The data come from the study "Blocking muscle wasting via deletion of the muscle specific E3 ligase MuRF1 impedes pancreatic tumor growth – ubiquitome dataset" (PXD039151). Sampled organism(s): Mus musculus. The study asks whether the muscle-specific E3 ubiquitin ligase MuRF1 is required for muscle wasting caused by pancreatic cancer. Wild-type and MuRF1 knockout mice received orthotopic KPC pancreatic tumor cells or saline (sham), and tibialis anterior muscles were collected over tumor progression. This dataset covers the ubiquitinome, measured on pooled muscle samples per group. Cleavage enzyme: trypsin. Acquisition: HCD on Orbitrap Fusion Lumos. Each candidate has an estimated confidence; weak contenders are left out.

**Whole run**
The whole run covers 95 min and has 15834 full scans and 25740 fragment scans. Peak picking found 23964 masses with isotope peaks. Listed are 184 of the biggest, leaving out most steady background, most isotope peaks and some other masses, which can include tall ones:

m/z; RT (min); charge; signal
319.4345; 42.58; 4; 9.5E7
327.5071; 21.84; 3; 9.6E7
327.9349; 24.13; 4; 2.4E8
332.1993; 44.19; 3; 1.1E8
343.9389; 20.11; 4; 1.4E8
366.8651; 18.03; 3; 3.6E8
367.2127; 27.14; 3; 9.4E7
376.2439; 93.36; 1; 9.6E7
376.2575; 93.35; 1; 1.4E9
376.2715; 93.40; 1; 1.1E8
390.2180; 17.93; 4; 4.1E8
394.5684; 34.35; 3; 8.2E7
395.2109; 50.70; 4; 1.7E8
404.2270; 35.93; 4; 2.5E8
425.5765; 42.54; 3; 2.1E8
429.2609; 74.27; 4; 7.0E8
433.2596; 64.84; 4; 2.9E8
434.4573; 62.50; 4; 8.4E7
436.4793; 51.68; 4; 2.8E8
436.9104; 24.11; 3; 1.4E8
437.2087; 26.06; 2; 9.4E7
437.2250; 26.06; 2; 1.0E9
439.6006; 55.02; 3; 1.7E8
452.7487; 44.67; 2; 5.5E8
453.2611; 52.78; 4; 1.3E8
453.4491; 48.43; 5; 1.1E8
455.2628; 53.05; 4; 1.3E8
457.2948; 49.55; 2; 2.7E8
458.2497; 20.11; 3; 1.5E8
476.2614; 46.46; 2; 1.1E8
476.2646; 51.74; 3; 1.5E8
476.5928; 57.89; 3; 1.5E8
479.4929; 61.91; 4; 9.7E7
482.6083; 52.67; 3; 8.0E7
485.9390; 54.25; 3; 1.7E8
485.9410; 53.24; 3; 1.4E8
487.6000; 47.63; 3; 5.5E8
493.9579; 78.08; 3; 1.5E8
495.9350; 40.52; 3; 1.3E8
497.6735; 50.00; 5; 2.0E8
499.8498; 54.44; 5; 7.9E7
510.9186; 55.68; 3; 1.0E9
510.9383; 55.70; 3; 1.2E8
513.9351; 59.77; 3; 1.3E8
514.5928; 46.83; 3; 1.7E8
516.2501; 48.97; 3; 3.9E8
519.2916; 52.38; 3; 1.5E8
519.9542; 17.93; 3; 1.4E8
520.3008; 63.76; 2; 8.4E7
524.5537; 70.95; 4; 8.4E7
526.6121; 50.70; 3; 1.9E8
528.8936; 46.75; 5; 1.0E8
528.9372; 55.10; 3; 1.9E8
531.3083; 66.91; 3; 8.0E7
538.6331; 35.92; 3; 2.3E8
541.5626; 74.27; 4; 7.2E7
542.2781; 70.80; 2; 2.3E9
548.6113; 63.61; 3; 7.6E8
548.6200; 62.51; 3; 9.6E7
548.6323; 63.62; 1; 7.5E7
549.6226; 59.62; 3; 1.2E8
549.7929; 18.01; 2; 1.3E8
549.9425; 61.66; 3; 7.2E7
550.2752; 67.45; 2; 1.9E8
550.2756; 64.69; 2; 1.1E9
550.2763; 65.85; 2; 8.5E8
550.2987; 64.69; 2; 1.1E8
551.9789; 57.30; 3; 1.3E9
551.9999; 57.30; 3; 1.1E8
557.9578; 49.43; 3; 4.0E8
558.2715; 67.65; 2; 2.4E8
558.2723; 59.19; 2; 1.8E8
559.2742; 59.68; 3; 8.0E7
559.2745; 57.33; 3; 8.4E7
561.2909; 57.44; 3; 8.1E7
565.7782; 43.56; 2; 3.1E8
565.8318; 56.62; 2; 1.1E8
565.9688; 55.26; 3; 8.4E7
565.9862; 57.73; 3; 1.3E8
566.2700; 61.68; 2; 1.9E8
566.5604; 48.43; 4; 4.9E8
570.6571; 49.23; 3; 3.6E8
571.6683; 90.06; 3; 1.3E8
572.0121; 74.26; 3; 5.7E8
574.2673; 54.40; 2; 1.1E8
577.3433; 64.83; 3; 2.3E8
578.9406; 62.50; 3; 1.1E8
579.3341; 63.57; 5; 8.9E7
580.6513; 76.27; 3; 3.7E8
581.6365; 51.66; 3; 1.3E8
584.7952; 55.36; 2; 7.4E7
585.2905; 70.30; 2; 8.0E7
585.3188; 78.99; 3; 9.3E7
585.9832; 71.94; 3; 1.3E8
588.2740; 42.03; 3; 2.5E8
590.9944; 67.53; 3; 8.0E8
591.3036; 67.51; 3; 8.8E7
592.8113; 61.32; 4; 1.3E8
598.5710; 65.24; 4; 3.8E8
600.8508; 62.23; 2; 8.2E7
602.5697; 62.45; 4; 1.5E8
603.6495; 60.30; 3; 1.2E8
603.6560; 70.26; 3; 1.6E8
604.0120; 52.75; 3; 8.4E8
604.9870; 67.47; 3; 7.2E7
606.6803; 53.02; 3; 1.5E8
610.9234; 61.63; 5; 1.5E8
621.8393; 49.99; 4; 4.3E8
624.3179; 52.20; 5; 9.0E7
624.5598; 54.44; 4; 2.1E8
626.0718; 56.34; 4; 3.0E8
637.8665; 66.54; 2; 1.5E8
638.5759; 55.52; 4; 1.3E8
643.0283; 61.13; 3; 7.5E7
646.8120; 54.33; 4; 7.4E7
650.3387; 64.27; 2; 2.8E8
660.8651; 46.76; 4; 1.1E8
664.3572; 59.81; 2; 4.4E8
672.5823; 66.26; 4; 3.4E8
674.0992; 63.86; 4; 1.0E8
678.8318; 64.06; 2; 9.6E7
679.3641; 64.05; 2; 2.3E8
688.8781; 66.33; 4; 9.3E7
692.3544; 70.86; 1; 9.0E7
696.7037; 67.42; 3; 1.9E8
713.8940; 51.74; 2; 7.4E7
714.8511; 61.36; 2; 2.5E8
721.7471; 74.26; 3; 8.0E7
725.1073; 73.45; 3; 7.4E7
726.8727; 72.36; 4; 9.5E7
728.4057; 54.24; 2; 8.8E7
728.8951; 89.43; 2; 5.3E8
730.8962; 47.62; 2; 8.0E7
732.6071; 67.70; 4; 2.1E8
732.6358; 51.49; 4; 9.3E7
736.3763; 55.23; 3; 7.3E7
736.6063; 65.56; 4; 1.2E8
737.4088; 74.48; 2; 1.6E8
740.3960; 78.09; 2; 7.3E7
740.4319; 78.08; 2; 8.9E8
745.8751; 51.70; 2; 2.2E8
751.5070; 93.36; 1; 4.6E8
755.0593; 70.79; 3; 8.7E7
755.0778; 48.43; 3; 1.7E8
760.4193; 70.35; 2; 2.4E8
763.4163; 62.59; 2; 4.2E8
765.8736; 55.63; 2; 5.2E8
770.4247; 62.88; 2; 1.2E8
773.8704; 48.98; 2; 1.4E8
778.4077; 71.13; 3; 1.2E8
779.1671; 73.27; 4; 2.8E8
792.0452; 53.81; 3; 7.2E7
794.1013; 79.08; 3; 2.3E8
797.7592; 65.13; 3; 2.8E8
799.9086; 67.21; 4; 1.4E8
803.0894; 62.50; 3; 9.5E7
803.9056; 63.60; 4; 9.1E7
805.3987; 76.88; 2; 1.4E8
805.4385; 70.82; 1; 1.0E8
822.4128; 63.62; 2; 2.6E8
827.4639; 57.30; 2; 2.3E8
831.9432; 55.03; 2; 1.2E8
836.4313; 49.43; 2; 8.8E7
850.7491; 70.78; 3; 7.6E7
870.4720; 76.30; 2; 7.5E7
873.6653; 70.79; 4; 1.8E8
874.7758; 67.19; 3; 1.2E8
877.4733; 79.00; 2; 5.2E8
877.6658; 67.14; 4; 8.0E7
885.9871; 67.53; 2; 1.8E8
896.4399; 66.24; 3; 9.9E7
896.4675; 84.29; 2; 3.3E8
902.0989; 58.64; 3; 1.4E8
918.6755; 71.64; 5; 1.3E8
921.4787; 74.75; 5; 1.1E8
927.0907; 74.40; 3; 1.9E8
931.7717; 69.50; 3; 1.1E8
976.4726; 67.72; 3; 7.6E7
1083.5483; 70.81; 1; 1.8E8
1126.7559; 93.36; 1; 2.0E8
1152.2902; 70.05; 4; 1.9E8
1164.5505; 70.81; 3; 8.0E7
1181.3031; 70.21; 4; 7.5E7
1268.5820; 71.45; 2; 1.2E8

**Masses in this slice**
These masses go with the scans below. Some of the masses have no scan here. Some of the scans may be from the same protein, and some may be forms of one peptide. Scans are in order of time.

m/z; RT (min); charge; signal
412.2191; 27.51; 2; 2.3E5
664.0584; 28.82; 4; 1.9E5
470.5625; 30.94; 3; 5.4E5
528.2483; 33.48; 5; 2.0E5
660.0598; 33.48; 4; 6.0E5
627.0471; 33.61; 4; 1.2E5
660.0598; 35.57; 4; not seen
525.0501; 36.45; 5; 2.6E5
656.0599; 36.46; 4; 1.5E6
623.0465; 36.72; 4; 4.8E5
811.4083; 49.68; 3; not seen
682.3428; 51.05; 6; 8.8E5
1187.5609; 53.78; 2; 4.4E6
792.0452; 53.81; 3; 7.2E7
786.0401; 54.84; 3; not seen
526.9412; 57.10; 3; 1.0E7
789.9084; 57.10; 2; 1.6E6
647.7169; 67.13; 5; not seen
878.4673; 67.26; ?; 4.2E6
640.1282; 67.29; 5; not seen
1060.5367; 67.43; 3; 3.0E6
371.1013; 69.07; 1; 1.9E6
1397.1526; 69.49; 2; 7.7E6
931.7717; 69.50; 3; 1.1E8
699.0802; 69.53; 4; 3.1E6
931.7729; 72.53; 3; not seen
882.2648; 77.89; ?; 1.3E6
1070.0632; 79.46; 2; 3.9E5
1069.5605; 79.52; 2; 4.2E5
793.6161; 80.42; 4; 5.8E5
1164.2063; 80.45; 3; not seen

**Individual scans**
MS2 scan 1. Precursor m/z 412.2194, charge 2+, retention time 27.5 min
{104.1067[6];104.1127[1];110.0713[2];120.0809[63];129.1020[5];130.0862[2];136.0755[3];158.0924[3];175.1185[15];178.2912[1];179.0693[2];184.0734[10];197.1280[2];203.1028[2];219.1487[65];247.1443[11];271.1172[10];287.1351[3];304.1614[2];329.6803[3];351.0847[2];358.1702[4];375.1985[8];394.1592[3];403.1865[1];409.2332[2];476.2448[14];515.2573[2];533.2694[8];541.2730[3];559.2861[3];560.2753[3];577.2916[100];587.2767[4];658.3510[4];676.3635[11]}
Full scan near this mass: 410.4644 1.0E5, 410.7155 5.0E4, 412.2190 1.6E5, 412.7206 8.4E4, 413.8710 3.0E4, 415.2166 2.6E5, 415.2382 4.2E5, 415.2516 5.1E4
Call: FVTTAER
ID confidence: almost certain
Source protein: Actin, alpha skeletal muscle (Acta1, P68134) (or a close relative)
Assigned peaks:
120.08,imm(F)
158.09,y1-NH3
175.12,y1
203.10,int TT
219.15,a2
247.14,b2
287.14,y2-NH3
304.16,y2
329.68,y6-H2O++
358.17,y3-NH3
375.20,y3
476.24,y4
559.29,y5-H2O
560.28,y5-NH3
577.29,y5
658.35,y6-H2O
676.36,y6

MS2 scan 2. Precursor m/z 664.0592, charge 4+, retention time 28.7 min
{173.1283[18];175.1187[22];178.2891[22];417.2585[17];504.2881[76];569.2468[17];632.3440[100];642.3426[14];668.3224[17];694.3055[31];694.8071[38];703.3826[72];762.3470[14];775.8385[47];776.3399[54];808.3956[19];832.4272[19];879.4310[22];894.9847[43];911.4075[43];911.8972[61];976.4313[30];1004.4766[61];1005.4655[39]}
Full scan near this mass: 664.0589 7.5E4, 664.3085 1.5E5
Call: HQGVM(+15.99)VGM(+15.99)GQKDSYVGDEAQSK(+114.04)R
ID confidence: almost certain
Source protein: Actin, alpha skeletal muscle (Acta1, P68134) (or a close relative)
Assigned peaks:
175.12,y1
417.26,y2
504.29,y3
569.25,b5
632.34,y4
668.32,b6
694.31,b13++
694.81,b13++ 13C
703.38,y5
775.84,b14++
776.34,b14++ 13C
832.43,y6
911.41,b17++
1004.48,y8

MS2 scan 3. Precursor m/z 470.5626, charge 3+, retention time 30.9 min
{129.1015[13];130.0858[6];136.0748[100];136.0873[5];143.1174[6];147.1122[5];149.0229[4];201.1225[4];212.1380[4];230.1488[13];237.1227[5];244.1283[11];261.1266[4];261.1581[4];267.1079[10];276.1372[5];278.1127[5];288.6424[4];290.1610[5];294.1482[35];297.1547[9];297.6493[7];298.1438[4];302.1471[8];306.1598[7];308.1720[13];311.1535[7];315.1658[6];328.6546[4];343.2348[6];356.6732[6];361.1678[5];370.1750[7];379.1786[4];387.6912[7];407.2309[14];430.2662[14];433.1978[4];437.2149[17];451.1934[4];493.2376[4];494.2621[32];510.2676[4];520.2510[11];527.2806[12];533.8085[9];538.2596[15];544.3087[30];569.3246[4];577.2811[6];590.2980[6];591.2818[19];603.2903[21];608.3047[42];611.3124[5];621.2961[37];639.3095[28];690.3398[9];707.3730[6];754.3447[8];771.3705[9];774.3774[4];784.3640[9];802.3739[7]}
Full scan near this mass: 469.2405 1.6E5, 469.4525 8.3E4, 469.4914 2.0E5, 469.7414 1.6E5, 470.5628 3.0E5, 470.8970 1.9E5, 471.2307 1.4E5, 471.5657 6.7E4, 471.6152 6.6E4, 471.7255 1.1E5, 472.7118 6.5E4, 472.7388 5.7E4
Call: GIHETTYNSIM(+15.99)K
ID confidence: almost certain
Source protein: Actin, alpha skeletal muscle (Acta1, P68134) (or a close relative)
Assigned peaks:
129.10,y1-H2O
130.09,y1-NH3
136.07,imm(Y)
143.12,a2
147.11,y1
201.12,int SI
230.15,y2-CH4SO
261.13,int IM(+15.99)
267.11,int HE
276.14,y2-H2O
278.11,int YN
290.16,b3-H2O
294.15,y2
297.15,int NSI-H2O
308.17,b3
311.15,b6-H2O++
315.17,int NSI
343.23,y3-CH4SO
407.23,y3
430.27,y4-CH4SO
437.21,b4
494.26,y4
510.27,a5
520.25,b5-H2O
538.26,b5
544.31,y5-CH4SO
590.30,y5-H2O
591.28,y5-NH3
608.30,y5
611.31,a6
621.30,b6-H2O
639.31,b6
707.37,y6-CH4SO
754.34,y6-NH3
771.37,y6
774.38,a7
784.36,b7-H2O
802.37,b7

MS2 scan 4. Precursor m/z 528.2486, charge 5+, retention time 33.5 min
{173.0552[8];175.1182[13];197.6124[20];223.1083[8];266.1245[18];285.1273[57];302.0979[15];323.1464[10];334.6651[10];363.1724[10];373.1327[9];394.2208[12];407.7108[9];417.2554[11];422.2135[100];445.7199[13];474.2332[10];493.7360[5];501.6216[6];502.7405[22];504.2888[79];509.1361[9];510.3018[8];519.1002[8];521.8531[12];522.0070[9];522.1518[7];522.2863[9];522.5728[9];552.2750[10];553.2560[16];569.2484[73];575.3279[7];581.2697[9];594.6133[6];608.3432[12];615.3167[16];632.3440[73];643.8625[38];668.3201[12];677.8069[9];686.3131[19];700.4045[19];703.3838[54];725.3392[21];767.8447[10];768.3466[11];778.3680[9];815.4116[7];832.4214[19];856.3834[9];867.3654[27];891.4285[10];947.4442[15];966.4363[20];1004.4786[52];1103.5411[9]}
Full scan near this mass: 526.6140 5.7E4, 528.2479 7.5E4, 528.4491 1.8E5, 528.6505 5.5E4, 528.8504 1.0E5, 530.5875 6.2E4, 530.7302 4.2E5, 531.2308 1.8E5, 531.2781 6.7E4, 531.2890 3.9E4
Against scan 2, this peptide measures about 16.00 Da lighter. Recurring here: that scan's b6, y1, y2, y3, y4, y5, y6 and y8. Shifted by that mass, divided by the ion's charge: scan 2's b13++ to 686.31, b14++ to 767.84.
Call: HQGVM(+15.99)VGMGQKDSYVGDEAQSK(+114.04)R
ID confidence: almost certain
Source protein: Actin, alpha skeletal muscle (Acta1, P68134) (or a close relative)
Assigned peaks:
173.06,int GD
175.12,y1
266.12,b2
285.13,b5++
302.10,int GDE
323.15,b3
334.67,b6++
363.17,b7++
373.13,int GDEA
394.22,a4
407.71,y6-H2O++
417.26,y2
422.21,b4
474.23,y7++
493.74,y8-H2O++
502.74,y8++
504.29,y3
552.28,y9++
569.25,b5
594.61,y15+++
615.32,y4-NH3
632.34,y4
668.32,b6
677.81,b13-NH3++
686.31,b13++
703.38,y5
725.34,b7
767.84,b14++
768.35,b14++ 13C
815.41,y6-NH3
832.42,y6
856.38,b8
891.43,y15++
947.44,y7
1004.48,y8
1103.54,y9

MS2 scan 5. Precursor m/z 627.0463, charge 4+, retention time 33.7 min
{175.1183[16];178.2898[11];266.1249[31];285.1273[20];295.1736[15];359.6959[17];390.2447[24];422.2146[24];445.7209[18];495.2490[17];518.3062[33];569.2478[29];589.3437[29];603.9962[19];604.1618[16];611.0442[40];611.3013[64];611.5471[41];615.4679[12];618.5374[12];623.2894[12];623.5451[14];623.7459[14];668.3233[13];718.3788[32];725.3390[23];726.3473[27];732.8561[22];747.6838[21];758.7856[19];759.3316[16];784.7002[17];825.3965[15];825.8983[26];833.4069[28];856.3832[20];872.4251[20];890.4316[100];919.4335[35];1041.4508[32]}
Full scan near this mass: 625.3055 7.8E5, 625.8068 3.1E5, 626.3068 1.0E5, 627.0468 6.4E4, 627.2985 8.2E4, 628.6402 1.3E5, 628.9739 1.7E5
Against scan 4, the neutral mass is about 132.05 Da lighter. Shared peaks include scan 4's b2, b4, b5, b5++, b6, b7, b8 and y1. Shifted by that mass, divided by the ion's charge: that scan's y15++ to 825.40.
Call: HQGVM(+15.99)VGMGQKDS(-18.01)YVGDEAQSKR
ID confidence: about even
Alternatives: HQGVM(+15.99)VGMGQKD(-18.01)SYVGDEAQSKR (less likely)
Source protein: Actin, alpha skeletal muscle (Acta1, P68134) (or a close relative)
Assigned peaks (top candidate):
175.12,y1
266.12,b2
285.13,b5++
295.17,y5++
359.70,y6++
390.24,y3
422.21,b4
445.72,y8++
495.25,y9++
518.31,y4
569.25,b5
589.34,y5
611.04,precursor-CH4SO++++
611.30,y11++
668.32,b6
718.38,y6
725.34,b7
732.86,y13++
825.40,y15++
825.90,y15++ 13C
833.41,y7
856.38,b8
872.43,y8-H2O
890.43,y8
919.43,y17++
1041.45,b10

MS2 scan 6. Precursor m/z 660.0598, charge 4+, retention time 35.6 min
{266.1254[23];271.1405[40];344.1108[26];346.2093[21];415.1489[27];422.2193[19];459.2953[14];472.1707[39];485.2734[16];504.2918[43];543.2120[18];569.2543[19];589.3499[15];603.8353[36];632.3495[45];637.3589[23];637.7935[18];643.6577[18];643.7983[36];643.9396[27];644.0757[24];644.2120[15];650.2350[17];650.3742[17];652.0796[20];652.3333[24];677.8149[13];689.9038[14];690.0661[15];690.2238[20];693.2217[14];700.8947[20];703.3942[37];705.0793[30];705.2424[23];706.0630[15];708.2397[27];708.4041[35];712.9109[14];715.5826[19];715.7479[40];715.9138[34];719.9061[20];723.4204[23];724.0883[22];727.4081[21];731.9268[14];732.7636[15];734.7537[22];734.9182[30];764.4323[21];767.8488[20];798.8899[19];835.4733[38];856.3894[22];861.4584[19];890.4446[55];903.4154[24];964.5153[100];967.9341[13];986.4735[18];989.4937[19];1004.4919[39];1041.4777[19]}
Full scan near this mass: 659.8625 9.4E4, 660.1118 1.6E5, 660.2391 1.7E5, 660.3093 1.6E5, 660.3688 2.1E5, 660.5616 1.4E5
The same neutral mass as scan 4, at another charge, but 2 min later. The peaks in common include that scan's b4, b5, b8, b14++, y3, y4, y5 and y8.
Call: HQGVM(+15.99)VGMGQKDSYVGDEAQSK(+114.04)R
ID confidence: about even
Alternatives: HQGVMVGM(+15.99)GQKDSYVGDEAQSK(+114.04)R (about even)
Source protein: Actin, alpha skeletal muscle (Acta1, P68134) (or a close relative)
Assigned peaks (top candidate):
266.13,b2
422.22,b4
504.29,y3
569.25,b5
632.35,y4
677.81,b13-NH3++
703.39,y5
767.85,b14++
798.89,y13++
856.39,b8
903.42,b17++
967.93,b18++
986.47,y8-H2O
1004.49,y8
1041.48,b10

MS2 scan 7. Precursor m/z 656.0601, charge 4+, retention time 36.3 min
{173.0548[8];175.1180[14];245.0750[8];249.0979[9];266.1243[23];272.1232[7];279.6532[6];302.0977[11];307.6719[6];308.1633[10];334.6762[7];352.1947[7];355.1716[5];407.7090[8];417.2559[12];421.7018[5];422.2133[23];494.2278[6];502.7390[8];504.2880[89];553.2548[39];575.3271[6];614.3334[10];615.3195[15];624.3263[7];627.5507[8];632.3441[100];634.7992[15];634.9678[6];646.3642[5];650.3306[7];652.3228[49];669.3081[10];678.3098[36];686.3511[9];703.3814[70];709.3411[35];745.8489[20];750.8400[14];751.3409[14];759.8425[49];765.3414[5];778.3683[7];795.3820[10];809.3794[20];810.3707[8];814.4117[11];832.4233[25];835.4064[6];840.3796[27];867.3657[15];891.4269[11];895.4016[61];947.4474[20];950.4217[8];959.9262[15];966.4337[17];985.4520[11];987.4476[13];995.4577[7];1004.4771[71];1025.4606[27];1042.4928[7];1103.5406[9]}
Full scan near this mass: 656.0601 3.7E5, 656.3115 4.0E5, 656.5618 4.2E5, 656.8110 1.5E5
Compared with scan 4, the neutral mass is about 16.00 Da lighter. The peaks in common include that scan's y4, y5, y6, y7, y8, y8++, y9 and y15++. Moved by the same mass, divided by the ion's charge: scan 4's b5 to 553.25, b6 to 652.32, b7 to 709.34, b7++ to 355.17, b8 to 840.38.
Call: HQGVMVGMGQKDSYVGDEAQSK(+114.04)R
ID confidence: almost certain
Source protein: Actin, alpha skeletal muscle (Acta1, P68134) (or a close relative)
Assigned peaks:
173.05,int GD
175.12,y1
245.08,int DE
249.10,b2-NH3
266.12,b2
272.12,int VGD
302.10,int GDE
307.67,y4-H2O++
308.16,y4-NH3++
352.19,y5++
355.17,b7++
407.71,y6-H2O++
417.26,y2
422.21,b4
494.23,y8-NH3++
502.74,y8++
504.29,y3
553.25,b5
614.33,y4-H2O
615.32,y4-NH3
624.33,a6
632.34,y4
634.80,b12++
652.32,b6
669.31,b13-H2O++
678.31,b13++
686.35,y5-NH3
703.38,y5
709.34,b7
750.84,b14-H2O++
751.34,b14-H2O++ 13C
759.84,b14++
809.38,b15++
814.41,y6-H2O
832.42,y6
840.38,b8
891.43,y15++
895.40,b17++
947.45,y7
959.93,b18++
985.45,y17++
987.45,y8-NH3
1004.48,y8
1025.46,b10
1103.54,y9

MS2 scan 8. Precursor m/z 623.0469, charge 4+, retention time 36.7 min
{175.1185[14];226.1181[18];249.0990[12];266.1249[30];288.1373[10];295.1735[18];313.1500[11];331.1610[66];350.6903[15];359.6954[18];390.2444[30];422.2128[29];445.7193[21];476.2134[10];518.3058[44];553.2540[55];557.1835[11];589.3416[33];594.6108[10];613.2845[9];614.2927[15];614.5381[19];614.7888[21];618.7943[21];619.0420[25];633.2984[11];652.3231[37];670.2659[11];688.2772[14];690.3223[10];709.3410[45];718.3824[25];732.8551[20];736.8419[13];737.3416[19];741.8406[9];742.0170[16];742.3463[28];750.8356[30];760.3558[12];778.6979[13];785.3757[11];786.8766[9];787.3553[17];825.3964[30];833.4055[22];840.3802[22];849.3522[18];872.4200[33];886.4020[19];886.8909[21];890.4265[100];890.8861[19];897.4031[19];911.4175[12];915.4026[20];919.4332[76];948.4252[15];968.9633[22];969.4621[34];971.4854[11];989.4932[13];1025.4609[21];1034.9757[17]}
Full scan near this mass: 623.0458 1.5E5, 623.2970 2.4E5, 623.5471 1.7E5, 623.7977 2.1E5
Against scan 7, the neutral mass is about 132.05 Da lighter. Shared peaks include scan 7's b2, b4, b5, b6, b7, b8, b10 and y1. Moved by the same mass, divided by the ion's charge: that scan's y15++ to 825.40, y17++ to 919.43.
Call: HQGVMVGMGQKD(-18.01)SYVGDEAQSKR
ID confidence: about even
Alternatives: HQGVMVGMGQKDS(-18.01)YVGDEAQSKR (less likely)
Source protein: Actin, alpha skeletal muscle (Acta1, P68134) (or a close relative)
Assigned peaks (top candidate):
175.12,y1
226.12,int KD(-18.01)
249.10,b2-NH3
266.12,b2
288.14,int GVM
295.17,y5++
313.15,int KD(-18.01)S
350.69,y6-H2O++
359.70,y6++
390.24,y3
422.21,b4
445.72,y8++
476.21,int KD(-18.01)SY
518.31,y4
553.25,b5
589.34,y5
613.28,y17+++
618.79,precursor-NH3++++
619.04,precursor-NH3++++ 13C
652.32,b6
709.34,b7
718.38,y6
732.86,y13++
741.84,b14-H2O++
742.02,y21+++
742.35,y21+++ 13C
750.84,b14++
825.40,y15++
833.41,y7
840.38,b8
872.42,y8-H2O
886.40,b17++
890.43,y8
897.40,b9
919.43,y17++
968.96,y18++
969.46,y18++ 13C
971.49,y9-H2O
989.49,y9
1025.46,b10

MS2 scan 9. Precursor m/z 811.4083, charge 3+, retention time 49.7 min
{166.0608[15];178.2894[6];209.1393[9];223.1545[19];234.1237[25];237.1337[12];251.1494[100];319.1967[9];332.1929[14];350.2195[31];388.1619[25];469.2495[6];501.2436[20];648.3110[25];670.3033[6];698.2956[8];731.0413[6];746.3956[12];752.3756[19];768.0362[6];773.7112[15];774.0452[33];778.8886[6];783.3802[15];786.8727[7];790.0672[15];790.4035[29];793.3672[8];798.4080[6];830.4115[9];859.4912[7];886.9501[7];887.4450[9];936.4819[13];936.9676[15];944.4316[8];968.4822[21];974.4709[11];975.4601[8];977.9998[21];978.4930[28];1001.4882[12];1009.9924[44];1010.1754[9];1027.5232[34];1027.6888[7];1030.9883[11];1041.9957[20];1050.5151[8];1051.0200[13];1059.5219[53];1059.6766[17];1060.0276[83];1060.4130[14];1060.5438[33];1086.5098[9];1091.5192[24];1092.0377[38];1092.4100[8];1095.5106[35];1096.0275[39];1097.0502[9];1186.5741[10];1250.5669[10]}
Call: no confident match

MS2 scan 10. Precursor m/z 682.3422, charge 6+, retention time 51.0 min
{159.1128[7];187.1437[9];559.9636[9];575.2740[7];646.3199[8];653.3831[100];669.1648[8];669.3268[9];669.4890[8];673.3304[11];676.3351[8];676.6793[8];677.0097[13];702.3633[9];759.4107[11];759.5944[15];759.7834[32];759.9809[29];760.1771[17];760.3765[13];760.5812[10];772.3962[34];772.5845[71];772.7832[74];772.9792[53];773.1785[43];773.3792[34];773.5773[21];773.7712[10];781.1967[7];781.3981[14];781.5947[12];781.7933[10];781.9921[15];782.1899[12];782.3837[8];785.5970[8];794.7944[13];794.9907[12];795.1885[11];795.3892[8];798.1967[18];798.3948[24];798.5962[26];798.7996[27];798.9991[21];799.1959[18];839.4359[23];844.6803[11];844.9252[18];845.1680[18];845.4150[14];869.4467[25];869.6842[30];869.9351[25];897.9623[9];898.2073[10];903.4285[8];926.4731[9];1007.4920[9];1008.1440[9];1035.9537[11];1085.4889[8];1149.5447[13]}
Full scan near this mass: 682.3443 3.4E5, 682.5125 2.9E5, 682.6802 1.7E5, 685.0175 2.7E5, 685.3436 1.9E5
Call: none found

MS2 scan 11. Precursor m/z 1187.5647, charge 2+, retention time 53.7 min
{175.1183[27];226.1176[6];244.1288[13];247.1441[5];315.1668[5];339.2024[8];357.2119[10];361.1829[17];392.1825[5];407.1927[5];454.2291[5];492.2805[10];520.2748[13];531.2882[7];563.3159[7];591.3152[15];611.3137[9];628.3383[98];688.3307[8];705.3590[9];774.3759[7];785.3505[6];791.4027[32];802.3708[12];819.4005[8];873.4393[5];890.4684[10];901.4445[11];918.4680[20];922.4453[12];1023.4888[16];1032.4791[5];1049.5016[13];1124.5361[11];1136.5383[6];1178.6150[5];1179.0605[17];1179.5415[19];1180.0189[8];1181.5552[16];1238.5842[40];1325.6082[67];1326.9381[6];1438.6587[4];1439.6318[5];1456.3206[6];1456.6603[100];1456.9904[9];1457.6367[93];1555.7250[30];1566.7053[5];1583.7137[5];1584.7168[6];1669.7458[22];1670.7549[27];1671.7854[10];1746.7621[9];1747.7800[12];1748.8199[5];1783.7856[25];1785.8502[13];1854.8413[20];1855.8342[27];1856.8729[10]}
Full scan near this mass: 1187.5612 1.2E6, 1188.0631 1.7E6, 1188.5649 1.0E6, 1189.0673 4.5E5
Call: KDLYANNVMSGGTTMYPGIADR
ID confidence: almost certain
Source protein: Actin, alpha skeletal muscle (Acta1, P68134)
Assigned peaks:
175.12,y1
226.12,b2-H2O
244.13,b2
339.20,b3-H2O
357.21,b3
361.18,y3
392.18,int DLY
454.23,int PGIAD
492.28,a4
520.27,b4
531.29,y5
563.32,a5
591.32,b5
611.31,y6-NH3
628.34,y6
688.33,b6-NH3
705.36,b6
774.38,y7-NH3
791.40,y7
802.37,b7-NH3
819.40,b7
890.47,a8
901.44,b8-NH3
918.47,b8
922.45,y8
1023.49,y9
1032.48,b9-NH3
1049.50,b9
1124.54,y10
1136.54,b10
1179.06,precursor-NH3++
1181.56,y11
1238.58,y12
1325.61,y13
1438.66,y14-H2O
1439.63,y14-NH3
1456.66,y14
1555.73,y15
1566.71,b15-NH3
1583.71,b15
1584.72,b15 13C
1669.75,y16
1670.75,y16 13C
1746.76,b16
1747.78,b16 13C
1783.79,y17
1854.84,y18
1855.83,y18 13C

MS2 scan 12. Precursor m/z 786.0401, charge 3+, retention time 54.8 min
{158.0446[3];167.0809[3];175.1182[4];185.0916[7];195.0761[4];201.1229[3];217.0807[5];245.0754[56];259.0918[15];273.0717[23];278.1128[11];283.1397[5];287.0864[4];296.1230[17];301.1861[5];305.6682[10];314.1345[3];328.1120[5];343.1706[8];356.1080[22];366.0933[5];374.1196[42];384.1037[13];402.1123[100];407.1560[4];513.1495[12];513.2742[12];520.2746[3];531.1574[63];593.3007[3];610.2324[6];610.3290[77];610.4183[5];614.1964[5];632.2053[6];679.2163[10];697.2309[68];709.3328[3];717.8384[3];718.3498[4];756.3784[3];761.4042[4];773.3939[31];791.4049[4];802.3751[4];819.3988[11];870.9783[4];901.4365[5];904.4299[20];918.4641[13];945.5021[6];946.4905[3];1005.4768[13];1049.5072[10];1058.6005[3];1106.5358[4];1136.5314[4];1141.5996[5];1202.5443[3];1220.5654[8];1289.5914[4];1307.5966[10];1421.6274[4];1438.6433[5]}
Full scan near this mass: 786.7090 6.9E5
Against scan 11, the neutral mass is about 18.02 Da lighter. Shared peaks include scan 11's b4, b7, b8, b9, b10 and y1. Moved by the same mass: scan 11's y3 to 343.17, y5 to 513.27, y6 to 610.33, y7 to 773.39, y8 to 904.43.
Call: KDLYANNVMSGGTTMYPGIAD(-18.01)R
ID confidence: highly likely
Source protein: Actin, alpha skeletal muscle (Acta1, P68134)
Assigned peaks:
175.12,y1
305.67,y6++
343.17,y3
513.27,y5
520.27,b4
593.30,y6-NH3
610.33,y6
717.84,b14-H2O++
773.39,y7
791.40,a7
802.38,b7-NH3
819.40,b7
901.44,b8-NH3
904.43,y8
918.46,b8
1005.48,y9
1049.51,b9
1106.54,y10
1136.53,b10
1202.54,y12-H2O
1220.57,y12
1289.59,y13-H2O
1307.60,y13
1421.63,y14-NH3
1438.64,y14

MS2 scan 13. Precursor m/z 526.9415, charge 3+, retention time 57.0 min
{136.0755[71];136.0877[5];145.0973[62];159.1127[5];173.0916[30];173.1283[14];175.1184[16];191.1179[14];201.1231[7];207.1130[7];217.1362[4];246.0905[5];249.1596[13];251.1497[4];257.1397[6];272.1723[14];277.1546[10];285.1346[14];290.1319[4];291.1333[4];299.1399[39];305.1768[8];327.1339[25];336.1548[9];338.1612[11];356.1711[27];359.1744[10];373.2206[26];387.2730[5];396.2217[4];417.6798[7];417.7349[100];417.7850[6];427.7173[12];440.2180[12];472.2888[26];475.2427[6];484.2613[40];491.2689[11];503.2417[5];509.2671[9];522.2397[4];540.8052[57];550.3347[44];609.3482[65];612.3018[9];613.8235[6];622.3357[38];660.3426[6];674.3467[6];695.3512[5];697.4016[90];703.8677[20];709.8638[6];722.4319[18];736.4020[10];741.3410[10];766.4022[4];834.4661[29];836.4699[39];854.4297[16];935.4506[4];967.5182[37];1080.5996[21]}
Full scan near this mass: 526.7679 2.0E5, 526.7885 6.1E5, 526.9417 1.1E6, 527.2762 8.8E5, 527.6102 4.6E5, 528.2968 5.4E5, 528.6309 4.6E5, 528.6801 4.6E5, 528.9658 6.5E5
Call: TAYYLMNIHVTPR
ID confidence: almost certain
Source protein: 6-phosphofructo-2-kinase/fructose-2,6-bisphosphatase 1 (Pfkfb1, P70266)
Assigned peaks:
136.08,imm(Y)
145.10,a2
173.09,b2
173.13,int VT-CO
175.12,y1
201.12,int VT
246.09,int MN
249.16,int YL-CO
251.15,int IH
272.17,y2
277.15,int YL
299.14,int YY-CO
305.18,y5++
327.13,int YY
336.15,b3
359.17,int LMN
373.22,y3
440.22,int YYL
472.29,y4
484.26,y8++
522.24,int YLMN
540.81,y9++
609.35,y5
612.30,b5
613.82,y10-NH3++
622.34,y10++
695.35,y11-NH3++
703.87,y11++
722.43,y6
836.47,y7
967.52,y8
1080.60,y9
Further peaks fit a co-eluting peptide: AFHFYLVR/2 at m/z 526.79, with b3 356.17, y3 387.27, b4 503.24, y4 550.33, y5 697.40, y6 834.47

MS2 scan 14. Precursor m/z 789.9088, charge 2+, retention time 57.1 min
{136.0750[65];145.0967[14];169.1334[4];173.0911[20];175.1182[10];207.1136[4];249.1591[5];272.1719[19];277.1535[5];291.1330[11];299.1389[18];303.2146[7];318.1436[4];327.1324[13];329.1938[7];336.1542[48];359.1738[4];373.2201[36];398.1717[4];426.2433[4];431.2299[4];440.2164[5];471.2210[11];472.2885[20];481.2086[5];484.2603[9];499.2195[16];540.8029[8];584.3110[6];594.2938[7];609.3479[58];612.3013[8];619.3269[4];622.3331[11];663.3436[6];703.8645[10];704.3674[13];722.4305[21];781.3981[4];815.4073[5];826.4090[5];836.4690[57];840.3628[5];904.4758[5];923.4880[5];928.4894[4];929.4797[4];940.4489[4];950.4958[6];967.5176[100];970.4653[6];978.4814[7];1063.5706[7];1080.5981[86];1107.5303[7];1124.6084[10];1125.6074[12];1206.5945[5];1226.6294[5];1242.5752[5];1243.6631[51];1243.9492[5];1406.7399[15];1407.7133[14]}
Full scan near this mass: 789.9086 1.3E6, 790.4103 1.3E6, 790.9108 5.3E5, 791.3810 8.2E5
Same neutral mass as scan 13, at another charge and at about the same time. Recurring here: scan 13's y6, y7, y8, y8++, y9, y9++, y10++ and y11++.
Call: TAYYLMNIHVTPR
ID confidence: almost certain
Source protein: 6-phosphofructo-2-kinase/fructose-2,6-bisphosphatase 1 (Pfkfb1, P70266)
Assigned peaks:
136.08,imm(Y)
145.10,a2
173.09,b2
175.12,y1
249.16,int YL-CO
272.17,y2
277.15,int YL
299.14,int YY-CO
318.14,b3-H2O
327.13,int YY
336.15,b3
359.17,int LMN
373.22,y3
398.17,int AYY
440.22,int YYL
471.22,a4
472.29,y4
481.21,b4-H2O
484.26,y8++
499.22,b4
540.80,y9++
584.31,a5
594.29,b5-H2O
609.35,y5
612.30,b5
622.33,y10++
703.86,y11++
704.37,y11++ 13C
722.43,y6
781.40,precursor-NH3++
836.47,y7
840.36,b7-NH3
950.50,y8-NH3
967.52,y8
970.47,b8
1063.57,y9-NH3
1080.60,y9
1107.53,b9
1206.59,b10
1226.63,y10-NH3
1243.66,y10
1406.74,y11
Further peaks fit a co-eluting peptide: RLETYYNATEPVISFYDKR/3 at m/z 789.07, with y2 303.21, b5 663.34, y6 815.41, b6 826.41, y7 928.49, b7 940.45, y9 1124.61

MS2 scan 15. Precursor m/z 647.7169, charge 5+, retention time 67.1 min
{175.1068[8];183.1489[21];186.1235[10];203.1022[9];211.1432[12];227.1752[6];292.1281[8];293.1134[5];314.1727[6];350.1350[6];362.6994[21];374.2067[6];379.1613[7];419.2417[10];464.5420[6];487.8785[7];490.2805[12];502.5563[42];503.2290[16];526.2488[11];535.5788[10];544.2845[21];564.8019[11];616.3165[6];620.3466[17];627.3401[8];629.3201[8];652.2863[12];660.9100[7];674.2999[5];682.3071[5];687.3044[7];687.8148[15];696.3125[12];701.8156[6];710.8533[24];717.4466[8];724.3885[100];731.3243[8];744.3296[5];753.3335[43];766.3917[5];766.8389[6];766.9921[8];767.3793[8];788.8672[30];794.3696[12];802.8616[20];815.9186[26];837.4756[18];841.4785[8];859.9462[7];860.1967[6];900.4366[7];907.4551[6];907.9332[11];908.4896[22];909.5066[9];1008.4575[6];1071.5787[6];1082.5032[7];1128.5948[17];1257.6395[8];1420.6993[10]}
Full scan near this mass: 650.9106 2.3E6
Call: TTGIVLDSGDGVTHNVPIYEGYALPHAIMR + a calcium ion in place of two protons (+37.947 Da) (site open)
ID confidence: about even
Source protein: Actin, alpha skeletal muscle (Acta1, P68134) (or a close relative), if the peptide is right
Assigned peaks:
175.11,a2
183.15,int PI-CO
203.10,b2
211.14,int PI
292.13,int GYA
293.11,int YE
314.17,y5++
350.14,int YEG
362.70,y6++
374.21,int PIY
419.24,y3
490.28,y4
544.28,y14+++
564.80,y10++
627.34,y5
629.32,y11++
687.30,b14-H2O++
696.31,b14++
710.85,y12++
724.39,y6
744.33,b15-H2O++
753.33,b15++
802.86,b16++
815.92,y14++
837.48,y7
907.93,b18++
1071.58,y9
1082.50,b21++
1128.59,y10
1257.64,y11
1420.70,y12

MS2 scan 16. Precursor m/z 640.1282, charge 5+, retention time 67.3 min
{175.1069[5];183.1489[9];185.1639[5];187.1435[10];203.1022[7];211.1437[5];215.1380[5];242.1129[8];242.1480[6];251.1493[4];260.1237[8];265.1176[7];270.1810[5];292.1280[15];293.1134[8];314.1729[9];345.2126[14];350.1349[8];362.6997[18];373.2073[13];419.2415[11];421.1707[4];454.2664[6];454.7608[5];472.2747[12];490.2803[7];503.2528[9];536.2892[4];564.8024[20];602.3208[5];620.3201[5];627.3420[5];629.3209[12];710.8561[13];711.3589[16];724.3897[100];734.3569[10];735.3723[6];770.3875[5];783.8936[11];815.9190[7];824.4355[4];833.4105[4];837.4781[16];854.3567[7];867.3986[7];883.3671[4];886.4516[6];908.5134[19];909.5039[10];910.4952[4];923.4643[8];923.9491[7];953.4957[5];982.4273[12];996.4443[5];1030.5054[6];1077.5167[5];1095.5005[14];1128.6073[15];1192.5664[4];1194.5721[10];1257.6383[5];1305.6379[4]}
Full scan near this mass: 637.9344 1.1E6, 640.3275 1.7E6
Call: TTGIVLDSGDGVTHNVPIYEGYALPHAIMR
ID confidence: almost certain
Source protein: Actin, alpha skeletal muscle (Acta1, P68134) (or a close relative)
Assigned peaks:
175.11,a2
183.15,int PI-CO
203.10,b2
211.14,int PI
242.11,b3-H2O
260.12,b3
265.12,int YE-CO
270.18,int GIV
292.13,int GYA
293.11,int YE
314.17,y5++
345.21,a4
350.13,int YEG
362.70,y6++
373.21,b4
419.24,y3
421.17,int EGYA
454.27,b5-H2O
454.76,y8++
472.27,b5
490.28,y4
503.25,int PIYE
536.29,y9++
564.80,y10++
620.32,y11-H2O++
627.34,y5
629.32,y11++
710.86,y12++
711.36,y12++ 13C
724.39,y6
734.36,b15++
783.89,b16++
815.92,y14++
837.48,y7
908.51,y8
1128.61,y10
1257.64,y11

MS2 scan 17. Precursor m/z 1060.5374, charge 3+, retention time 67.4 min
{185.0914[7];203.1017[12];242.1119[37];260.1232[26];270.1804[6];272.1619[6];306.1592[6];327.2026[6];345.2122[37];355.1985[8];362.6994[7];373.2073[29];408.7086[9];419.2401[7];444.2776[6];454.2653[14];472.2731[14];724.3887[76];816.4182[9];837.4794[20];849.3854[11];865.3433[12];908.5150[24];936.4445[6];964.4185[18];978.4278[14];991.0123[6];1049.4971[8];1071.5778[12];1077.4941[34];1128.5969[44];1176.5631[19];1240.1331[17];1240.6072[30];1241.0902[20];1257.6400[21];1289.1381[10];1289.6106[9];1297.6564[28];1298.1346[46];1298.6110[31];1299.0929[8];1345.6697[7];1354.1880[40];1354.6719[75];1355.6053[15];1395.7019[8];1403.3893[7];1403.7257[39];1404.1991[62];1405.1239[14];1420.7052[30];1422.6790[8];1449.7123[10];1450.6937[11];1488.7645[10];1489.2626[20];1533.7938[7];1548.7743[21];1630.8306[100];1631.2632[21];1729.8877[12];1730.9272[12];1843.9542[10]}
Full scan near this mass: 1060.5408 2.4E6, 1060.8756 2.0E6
Call: no reliable match

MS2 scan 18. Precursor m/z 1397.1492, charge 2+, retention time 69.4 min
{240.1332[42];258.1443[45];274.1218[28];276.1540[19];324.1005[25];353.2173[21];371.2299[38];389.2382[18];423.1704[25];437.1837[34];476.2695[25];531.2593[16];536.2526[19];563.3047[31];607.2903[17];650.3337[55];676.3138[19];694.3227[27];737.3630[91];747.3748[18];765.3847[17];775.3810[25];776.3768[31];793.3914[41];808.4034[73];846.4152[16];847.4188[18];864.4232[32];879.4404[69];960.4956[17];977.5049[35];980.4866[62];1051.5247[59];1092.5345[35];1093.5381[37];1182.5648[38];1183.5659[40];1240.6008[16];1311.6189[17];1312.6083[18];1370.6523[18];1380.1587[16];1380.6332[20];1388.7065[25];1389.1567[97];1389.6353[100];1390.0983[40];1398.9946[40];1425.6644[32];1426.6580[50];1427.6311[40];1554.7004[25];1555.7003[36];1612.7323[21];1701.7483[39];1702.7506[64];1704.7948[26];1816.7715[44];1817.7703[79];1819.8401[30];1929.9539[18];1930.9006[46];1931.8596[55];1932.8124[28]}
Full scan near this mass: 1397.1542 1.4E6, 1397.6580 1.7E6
Call: EKLC(+57.02)YVALDFENEMATAASSSSLEK
ID confidence: almost certain
Source protein: Actin, alpha skeletal muscle (Acta1, P68134) (or a close relative)
Assigned peaks:
240.13,b2-H2O
258.14,b2
274.12,int LC(+57.02)
276.15,y2
324.10,int C(+57.02)Y
353.22,b3-H2O
371.23,b3
389.24,y3
423.17,int C(+57.02)YV
437.18,int LC(+57.02)Y
476.27,y4
531.26,b4
536.25,int LC(+57.02)YV
563.30,y5
650.33,y6
676.31,b5-H2O
694.32,b5
737.36,y7
775.38,b6-H2O
793.39,b6
808.40,y8
846.42,b7-H2O
864.42,b7
879.44,y9
960.50,b8-NH3
977.50,b8
980.49,y10
1051.52,y11
1092.53,b9
1093.54,b9 13C
1182.56,y12
1183.57,y12 13C
1311.62,y13
1425.66,y14
1426.66,y14 13C
1554.70,y15
1555.70,y15 13C
1701.75,y16
1702.75,y16 13C
1816.77,y17
1817.77,y17 13C

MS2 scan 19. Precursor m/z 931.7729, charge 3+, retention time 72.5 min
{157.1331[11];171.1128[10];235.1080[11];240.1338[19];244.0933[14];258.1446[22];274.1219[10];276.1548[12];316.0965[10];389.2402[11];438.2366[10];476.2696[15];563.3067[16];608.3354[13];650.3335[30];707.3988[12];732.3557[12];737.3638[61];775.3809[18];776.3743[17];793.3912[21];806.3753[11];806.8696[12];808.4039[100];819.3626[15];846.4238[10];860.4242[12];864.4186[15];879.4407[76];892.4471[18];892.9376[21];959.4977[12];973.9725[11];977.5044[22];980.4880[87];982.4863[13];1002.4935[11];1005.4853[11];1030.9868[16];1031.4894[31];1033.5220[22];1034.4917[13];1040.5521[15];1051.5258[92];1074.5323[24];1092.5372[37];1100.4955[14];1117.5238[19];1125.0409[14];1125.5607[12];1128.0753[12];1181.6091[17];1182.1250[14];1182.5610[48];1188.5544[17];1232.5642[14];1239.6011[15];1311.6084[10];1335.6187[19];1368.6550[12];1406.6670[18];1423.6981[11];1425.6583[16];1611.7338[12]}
Same neutral mass as scan 18, at another charge, but 3 min later. Recurring here: scan 18's y7, y8, y9, y10, y11, y12, y13 and y14.
Call: EKLC(+57.02)YVALDFENEMATAASSSSLEK
ID confidence: almost certain
Source protein: Actin, alpha skeletal muscle (Acta1, P68134) (or a close relative)
Assigned peaks:
171.11,int VA
240.13,b2-H2O
244.09,int EN
258.14,b2
274.12,int LC(+57.02)
276.15,y2
389.24,y3
476.27,y4
563.31,y5
650.33,y6
737.36,y7
775.38,b6-H2O
776.37,b6-NH3
793.39,b6
806.38,b13++
806.87,b13++ 13C
808.40,y8
846.42,b7-H2O
864.42,b7
879.44,y9
959.50,b8-H2O
977.50,b8
980.49,y10
1033.52,y11-H2O
1034.49,y11-NH3
1051.53,y11
1074.53,b9-H2O
1092.54,b9
1182.56,y12
1239.60,b10
1311.61,y13
1368.66,b11
1425.66,y14
1611.73,b13
Further peaks fit a co-eluting peptide: AIM(+15.99)TYVSC(+57.02)FYHAFAGAEQAETAANR/3 at m/z 932.43, with y8 860.42, y11 1117.52, y12 1188.55, y13 1335.62, y14 1406.67

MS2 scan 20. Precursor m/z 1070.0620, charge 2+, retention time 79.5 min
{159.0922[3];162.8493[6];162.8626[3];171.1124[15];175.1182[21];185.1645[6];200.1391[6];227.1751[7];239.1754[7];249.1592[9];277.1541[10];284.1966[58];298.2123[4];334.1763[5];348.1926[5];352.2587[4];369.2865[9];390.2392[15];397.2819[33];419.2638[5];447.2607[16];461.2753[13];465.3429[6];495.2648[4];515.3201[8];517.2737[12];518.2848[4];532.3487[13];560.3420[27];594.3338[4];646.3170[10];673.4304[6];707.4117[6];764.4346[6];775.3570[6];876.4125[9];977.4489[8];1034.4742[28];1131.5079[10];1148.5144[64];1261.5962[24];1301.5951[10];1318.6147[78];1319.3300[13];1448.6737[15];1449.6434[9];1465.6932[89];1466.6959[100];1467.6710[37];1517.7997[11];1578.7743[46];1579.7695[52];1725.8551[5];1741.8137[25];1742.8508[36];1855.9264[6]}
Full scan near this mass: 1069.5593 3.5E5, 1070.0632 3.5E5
Call: AVLLYIFGINGTTEENLDR at M+1
ID confidence: almost certain
Source protein: Syntaxin-binding protein 3 (Stxbp3, Q60770)
Assigned peaks:
171.11,b2
175.12,y1
227.18,int LL
249.16,int LY-CO
277.15,int LY
284.20,b3
369.29,a4
390.24,int LLY
397.28,b4
517.27,y4
532.35,a5
560.34,b5
646.32,y5
673.43,b6
775.36,y6
876.41,y7
977.45,y8
1034.47,y9
1131.51,y10-NH3
1148.51,y10
1261.60,y11
1301.60,y12-NH3
1318.61,y12
1448.67,y13-NH3
1465.69,y13
1466.70,y13 13C
1578.77,y14
1579.77,y14 13C
1741.81,y15

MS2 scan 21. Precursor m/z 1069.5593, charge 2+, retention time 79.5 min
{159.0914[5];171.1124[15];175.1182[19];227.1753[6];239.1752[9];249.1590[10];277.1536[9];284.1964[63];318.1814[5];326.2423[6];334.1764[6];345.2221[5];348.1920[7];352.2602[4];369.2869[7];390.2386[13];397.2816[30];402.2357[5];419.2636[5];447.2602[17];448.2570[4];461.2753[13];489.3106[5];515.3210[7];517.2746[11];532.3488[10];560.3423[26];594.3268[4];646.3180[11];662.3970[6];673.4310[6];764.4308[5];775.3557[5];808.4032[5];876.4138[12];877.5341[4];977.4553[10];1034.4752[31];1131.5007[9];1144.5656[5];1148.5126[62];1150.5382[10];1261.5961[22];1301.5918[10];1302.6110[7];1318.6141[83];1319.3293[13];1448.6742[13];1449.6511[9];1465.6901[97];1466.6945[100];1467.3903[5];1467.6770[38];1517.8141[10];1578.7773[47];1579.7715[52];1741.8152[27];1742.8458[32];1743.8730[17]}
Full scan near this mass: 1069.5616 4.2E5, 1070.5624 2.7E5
Call: AVLLYIFGINGTTEENLDR
ID confidence: almost certain
Source protein: Syntaxin-binding protein 3 (Stxbp3, Q60770)
Assigned peaks:
171.11,b2
175.12,y1
227.18,int LL
249.16,int LY-CO
277.15,int LY
284.20,b3
318.18,int IFG
326.24,int VLL
369.29,a4
390.24,int LLY
397.28,b4
517.27,y4
532.35,a5
560.34,b5
646.32,y5
673.43,b6
775.36,y6
876.41,y7
877.53,b8
977.46,y8
1034.48,y9
1131.50,y10-NH3
1148.51,y10
1261.60,y11
1301.59,y12-NH3
1318.61,y12
1448.67,y13-NH3
1465.69,y13
1466.69,y13 13C
1578.78,y14
1579.77,y14 13C
1741.82,y15

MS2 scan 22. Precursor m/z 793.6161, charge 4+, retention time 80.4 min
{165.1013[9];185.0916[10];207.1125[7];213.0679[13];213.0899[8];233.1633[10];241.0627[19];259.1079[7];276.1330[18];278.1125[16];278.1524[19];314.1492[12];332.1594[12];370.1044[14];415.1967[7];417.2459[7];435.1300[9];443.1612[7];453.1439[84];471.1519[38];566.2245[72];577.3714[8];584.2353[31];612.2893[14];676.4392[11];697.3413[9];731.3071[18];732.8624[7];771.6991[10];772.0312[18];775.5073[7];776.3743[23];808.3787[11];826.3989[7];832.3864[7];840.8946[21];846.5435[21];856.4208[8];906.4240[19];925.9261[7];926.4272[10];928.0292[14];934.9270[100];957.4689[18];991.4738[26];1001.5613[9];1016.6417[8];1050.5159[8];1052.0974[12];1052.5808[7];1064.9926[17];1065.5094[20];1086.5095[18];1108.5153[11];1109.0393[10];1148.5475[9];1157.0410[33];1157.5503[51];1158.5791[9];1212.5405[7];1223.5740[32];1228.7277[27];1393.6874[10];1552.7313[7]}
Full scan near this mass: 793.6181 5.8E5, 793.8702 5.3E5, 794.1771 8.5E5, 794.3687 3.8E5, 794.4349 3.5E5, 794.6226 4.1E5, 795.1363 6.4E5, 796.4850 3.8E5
Call: C(+39.99)PETLFQPSFIGMESAGIHETTYNSIMK
ID confidence: more likely than not
Source protein: Actin, alpha skeletal muscle (Acta1, P68134) (or a close relative), if the peptide is right
Assigned peaks:
185.09,int PS
213.07,a2
241.06,b2
276.13,int FQ
278.11,int YN
278.15,y2
314.15,int PSF-H2O
332.16,int PSF
370.10,b3
443.16,a4
453.14,b4-H2O
471.15,b4
566.22,b5-H2O
584.24,b5
612.29,y10++
697.34,y12++
731.31,b6
732.86,y13++
771.70,y21+++
772.03,y21+++ 13C
776.37,y14++
832.39,y15-NH3++
840.89,y15++
856.42,y7
906.42,y16++
925.93,y17-H2O++
926.43,y17-NH3++
934.93,y17++
957.47,y8
991.47,y18++
1064.99,y19++
1086.51,y9
1108.52,y20++
1148.55,y21-NH3++
1157.04,y21++
1157.55,y21++ 13C
1212.54,y22-NH3++
1223.57,y10
1393.69,y12

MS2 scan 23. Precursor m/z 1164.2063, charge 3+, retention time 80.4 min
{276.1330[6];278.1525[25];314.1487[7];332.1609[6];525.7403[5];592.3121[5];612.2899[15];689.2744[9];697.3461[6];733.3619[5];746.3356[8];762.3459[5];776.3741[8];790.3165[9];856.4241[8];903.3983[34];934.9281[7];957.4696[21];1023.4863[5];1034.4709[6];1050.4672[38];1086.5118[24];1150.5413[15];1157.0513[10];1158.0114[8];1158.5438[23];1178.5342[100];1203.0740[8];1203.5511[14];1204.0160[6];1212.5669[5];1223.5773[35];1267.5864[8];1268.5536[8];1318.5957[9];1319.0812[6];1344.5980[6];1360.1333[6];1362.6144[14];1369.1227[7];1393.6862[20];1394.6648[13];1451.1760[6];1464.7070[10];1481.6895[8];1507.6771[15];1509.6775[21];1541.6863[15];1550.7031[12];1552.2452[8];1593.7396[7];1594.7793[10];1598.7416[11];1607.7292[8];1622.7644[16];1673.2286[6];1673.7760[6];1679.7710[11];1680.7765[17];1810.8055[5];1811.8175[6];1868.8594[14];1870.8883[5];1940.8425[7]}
Call: FRC(+57.02)P(+15.99)ETLFQ(-17.03)PSFIGMESAGIHETTYNSIMK
ID confidence: about even
Source protein: Actin, alpha skeletal muscle (Acta1, P68134) (or a close relative), if the peptide is right
Assigned peaks:
278.15,y2
314.15,int PSF-H2O
332.16,int PSF
525.74,b8-NH3++
592.31,y5
612.29,y10++
689.27,b5-NH3
697.35,y12++
746.34,b12-H2O++
776.37,y14++
790.32,b6-NH3
856.42,y7
903.40,b7-NH3
934.93,y17++
957.47,y8
1050.47,b8-NH3
1086.51,y9
1150.54,a9
1157.05,y21++
1158.54,precursor-NH3+++
1178.53,b9
1203.07,b21++
1203.55,y22-H2O++
1212.57,y22++
1223.58,y10
1267.59,b22++
1344.60,b11-H2O
1360.13,b24-NH3++
1362.61,b11
1393.69,y12
1464.71,y13
1481.69,a12
1509.68,b12
1541.69,b27-H2O++
1550.70,b27++
1594.78,a13
1598.74,b28-NH3++
1622.76,b13
1679.77,b14
1680.78,y15
1810.81,b15
1811.82,y16
1868.86,y17

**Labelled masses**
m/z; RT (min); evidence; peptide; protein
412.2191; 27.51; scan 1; FVTTAER; Acta1 (or a close relative)
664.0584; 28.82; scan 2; HQGVM(+15.99)VGM(+15.99)GQKDSYVGDEAQSK(+114.04)R; Acta1 (or a close relative)
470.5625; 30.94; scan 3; GIHETTYNSIM(+15.99)K; Acta1 (or a close relative)
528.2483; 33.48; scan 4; HQGVM(+15.99)VGMGQKDSYVGDEAQSK(+114.04)R; Acta1 (or a close relative)
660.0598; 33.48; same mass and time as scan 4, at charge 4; HQGVM(+15.99)VGMGQKDSYVGDEAQSK(+114.04)R; Acta1 (or a close relative)
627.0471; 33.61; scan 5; HQGVM(+15.99)VGMGQKDS(-18.01)YVGDEAQSKR (site uncertain); Acta1 (or a close relative)
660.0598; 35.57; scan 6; HQGVM(+15.99)VGMGQKDSYVGDEAQSK(+114.04)R (site uncertain); Acta1 (or a close relative)
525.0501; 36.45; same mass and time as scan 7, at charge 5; HQGVMVGMGQKDSYVGDEAQSK(+114.04)R; Acta1 (or a close relative)
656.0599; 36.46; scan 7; HQGVMVGMGQKDSYVGDEAQSK(+114.04)R; Acta1 (or a close relative)
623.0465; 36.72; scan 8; HQGVMVGMGQKD(-18.01)SYVGDEAQSKR (site uncertain); Acta1 (or a close relative)
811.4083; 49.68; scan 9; unknown; -
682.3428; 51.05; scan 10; unknown; -
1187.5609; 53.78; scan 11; KDLYANNVMSGGTTMYPGIADR; Acta1
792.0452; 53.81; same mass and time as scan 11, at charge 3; KDLYANNVMSGGTTMYPGIADR; Acta1
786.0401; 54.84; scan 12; KDLYANNVMSGGTTMYPGIAD(-18.01)R; Acta1
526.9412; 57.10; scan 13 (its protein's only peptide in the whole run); TAYYLMNIHVTPR; Pfkfb1 (rests on one peptide)
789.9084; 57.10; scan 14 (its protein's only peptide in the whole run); TAYYLMNIHVTPR; Pfkfb1 (rests on one peptide)
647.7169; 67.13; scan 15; TTGIVLDSGDGVTHNVPIYEGYALPHAIMR and a calcium ion in place of two protons (+37.947 Da), position not fixed by the fragments (only a guess); Acta1 (or a close relative), if the peptide is right
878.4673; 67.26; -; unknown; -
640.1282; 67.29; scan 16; TTGIVLDSGDGVTHNVPIYEGYALPHAIMR; Acta1 (or a close relative)
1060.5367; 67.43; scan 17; unknown; -
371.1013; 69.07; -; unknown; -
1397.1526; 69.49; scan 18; EKLC(+57.02)YVALDFENEMATAASSSSLEK; Acta1 (or a close relative)
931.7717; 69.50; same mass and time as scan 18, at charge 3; EKLC(+57.02)YVALDFENEMATAASSSSLEK; Acta1 (or a close relative)
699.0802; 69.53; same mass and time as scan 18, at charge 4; EKLC(+57.02)YVALDFENEMATAASSSSLEK; Acta1 (or a close relative)
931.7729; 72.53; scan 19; EKLC(+57.02)YVALDFENEMATAASSSSLEK; Acta1 (or a close relative)
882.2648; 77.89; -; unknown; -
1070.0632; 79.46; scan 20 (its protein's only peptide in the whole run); AVLLYIFGINGTTEENLDR at M+1; Stxbp3 (rests on one peptide)
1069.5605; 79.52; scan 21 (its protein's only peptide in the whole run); AVLLYIFGINGTTEENLDR; Stxbp3 (rests on one peptide)
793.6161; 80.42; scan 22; C(+39.99)PETLFQPSFIGMESAGIHETTYNSIMK (uncertain); Acta1 (or a close relative), if the peptide is right
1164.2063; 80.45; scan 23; FRC(+57.02)P(+15.99)ETLFQ(-17.03)PSFIGMESAGIHETTYNSIMK (only a guess); Acta1 (or a close relative), if the peptide is right

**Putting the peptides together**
- Scans 1, 2, 3, 4, 5, 6, 7, 8, 11, 12, 16, 18 and 19: 6 peptides of Actin, alpha skeletal muscle (Acta1, P68134). These scans cover residues 42-64, 150-179, 202-208, 216-240, 275-286 and 293-314 of its 377 residues. 5 of the peptides could also come from a close relative. Scans 15, 22 and 23 may belong here too.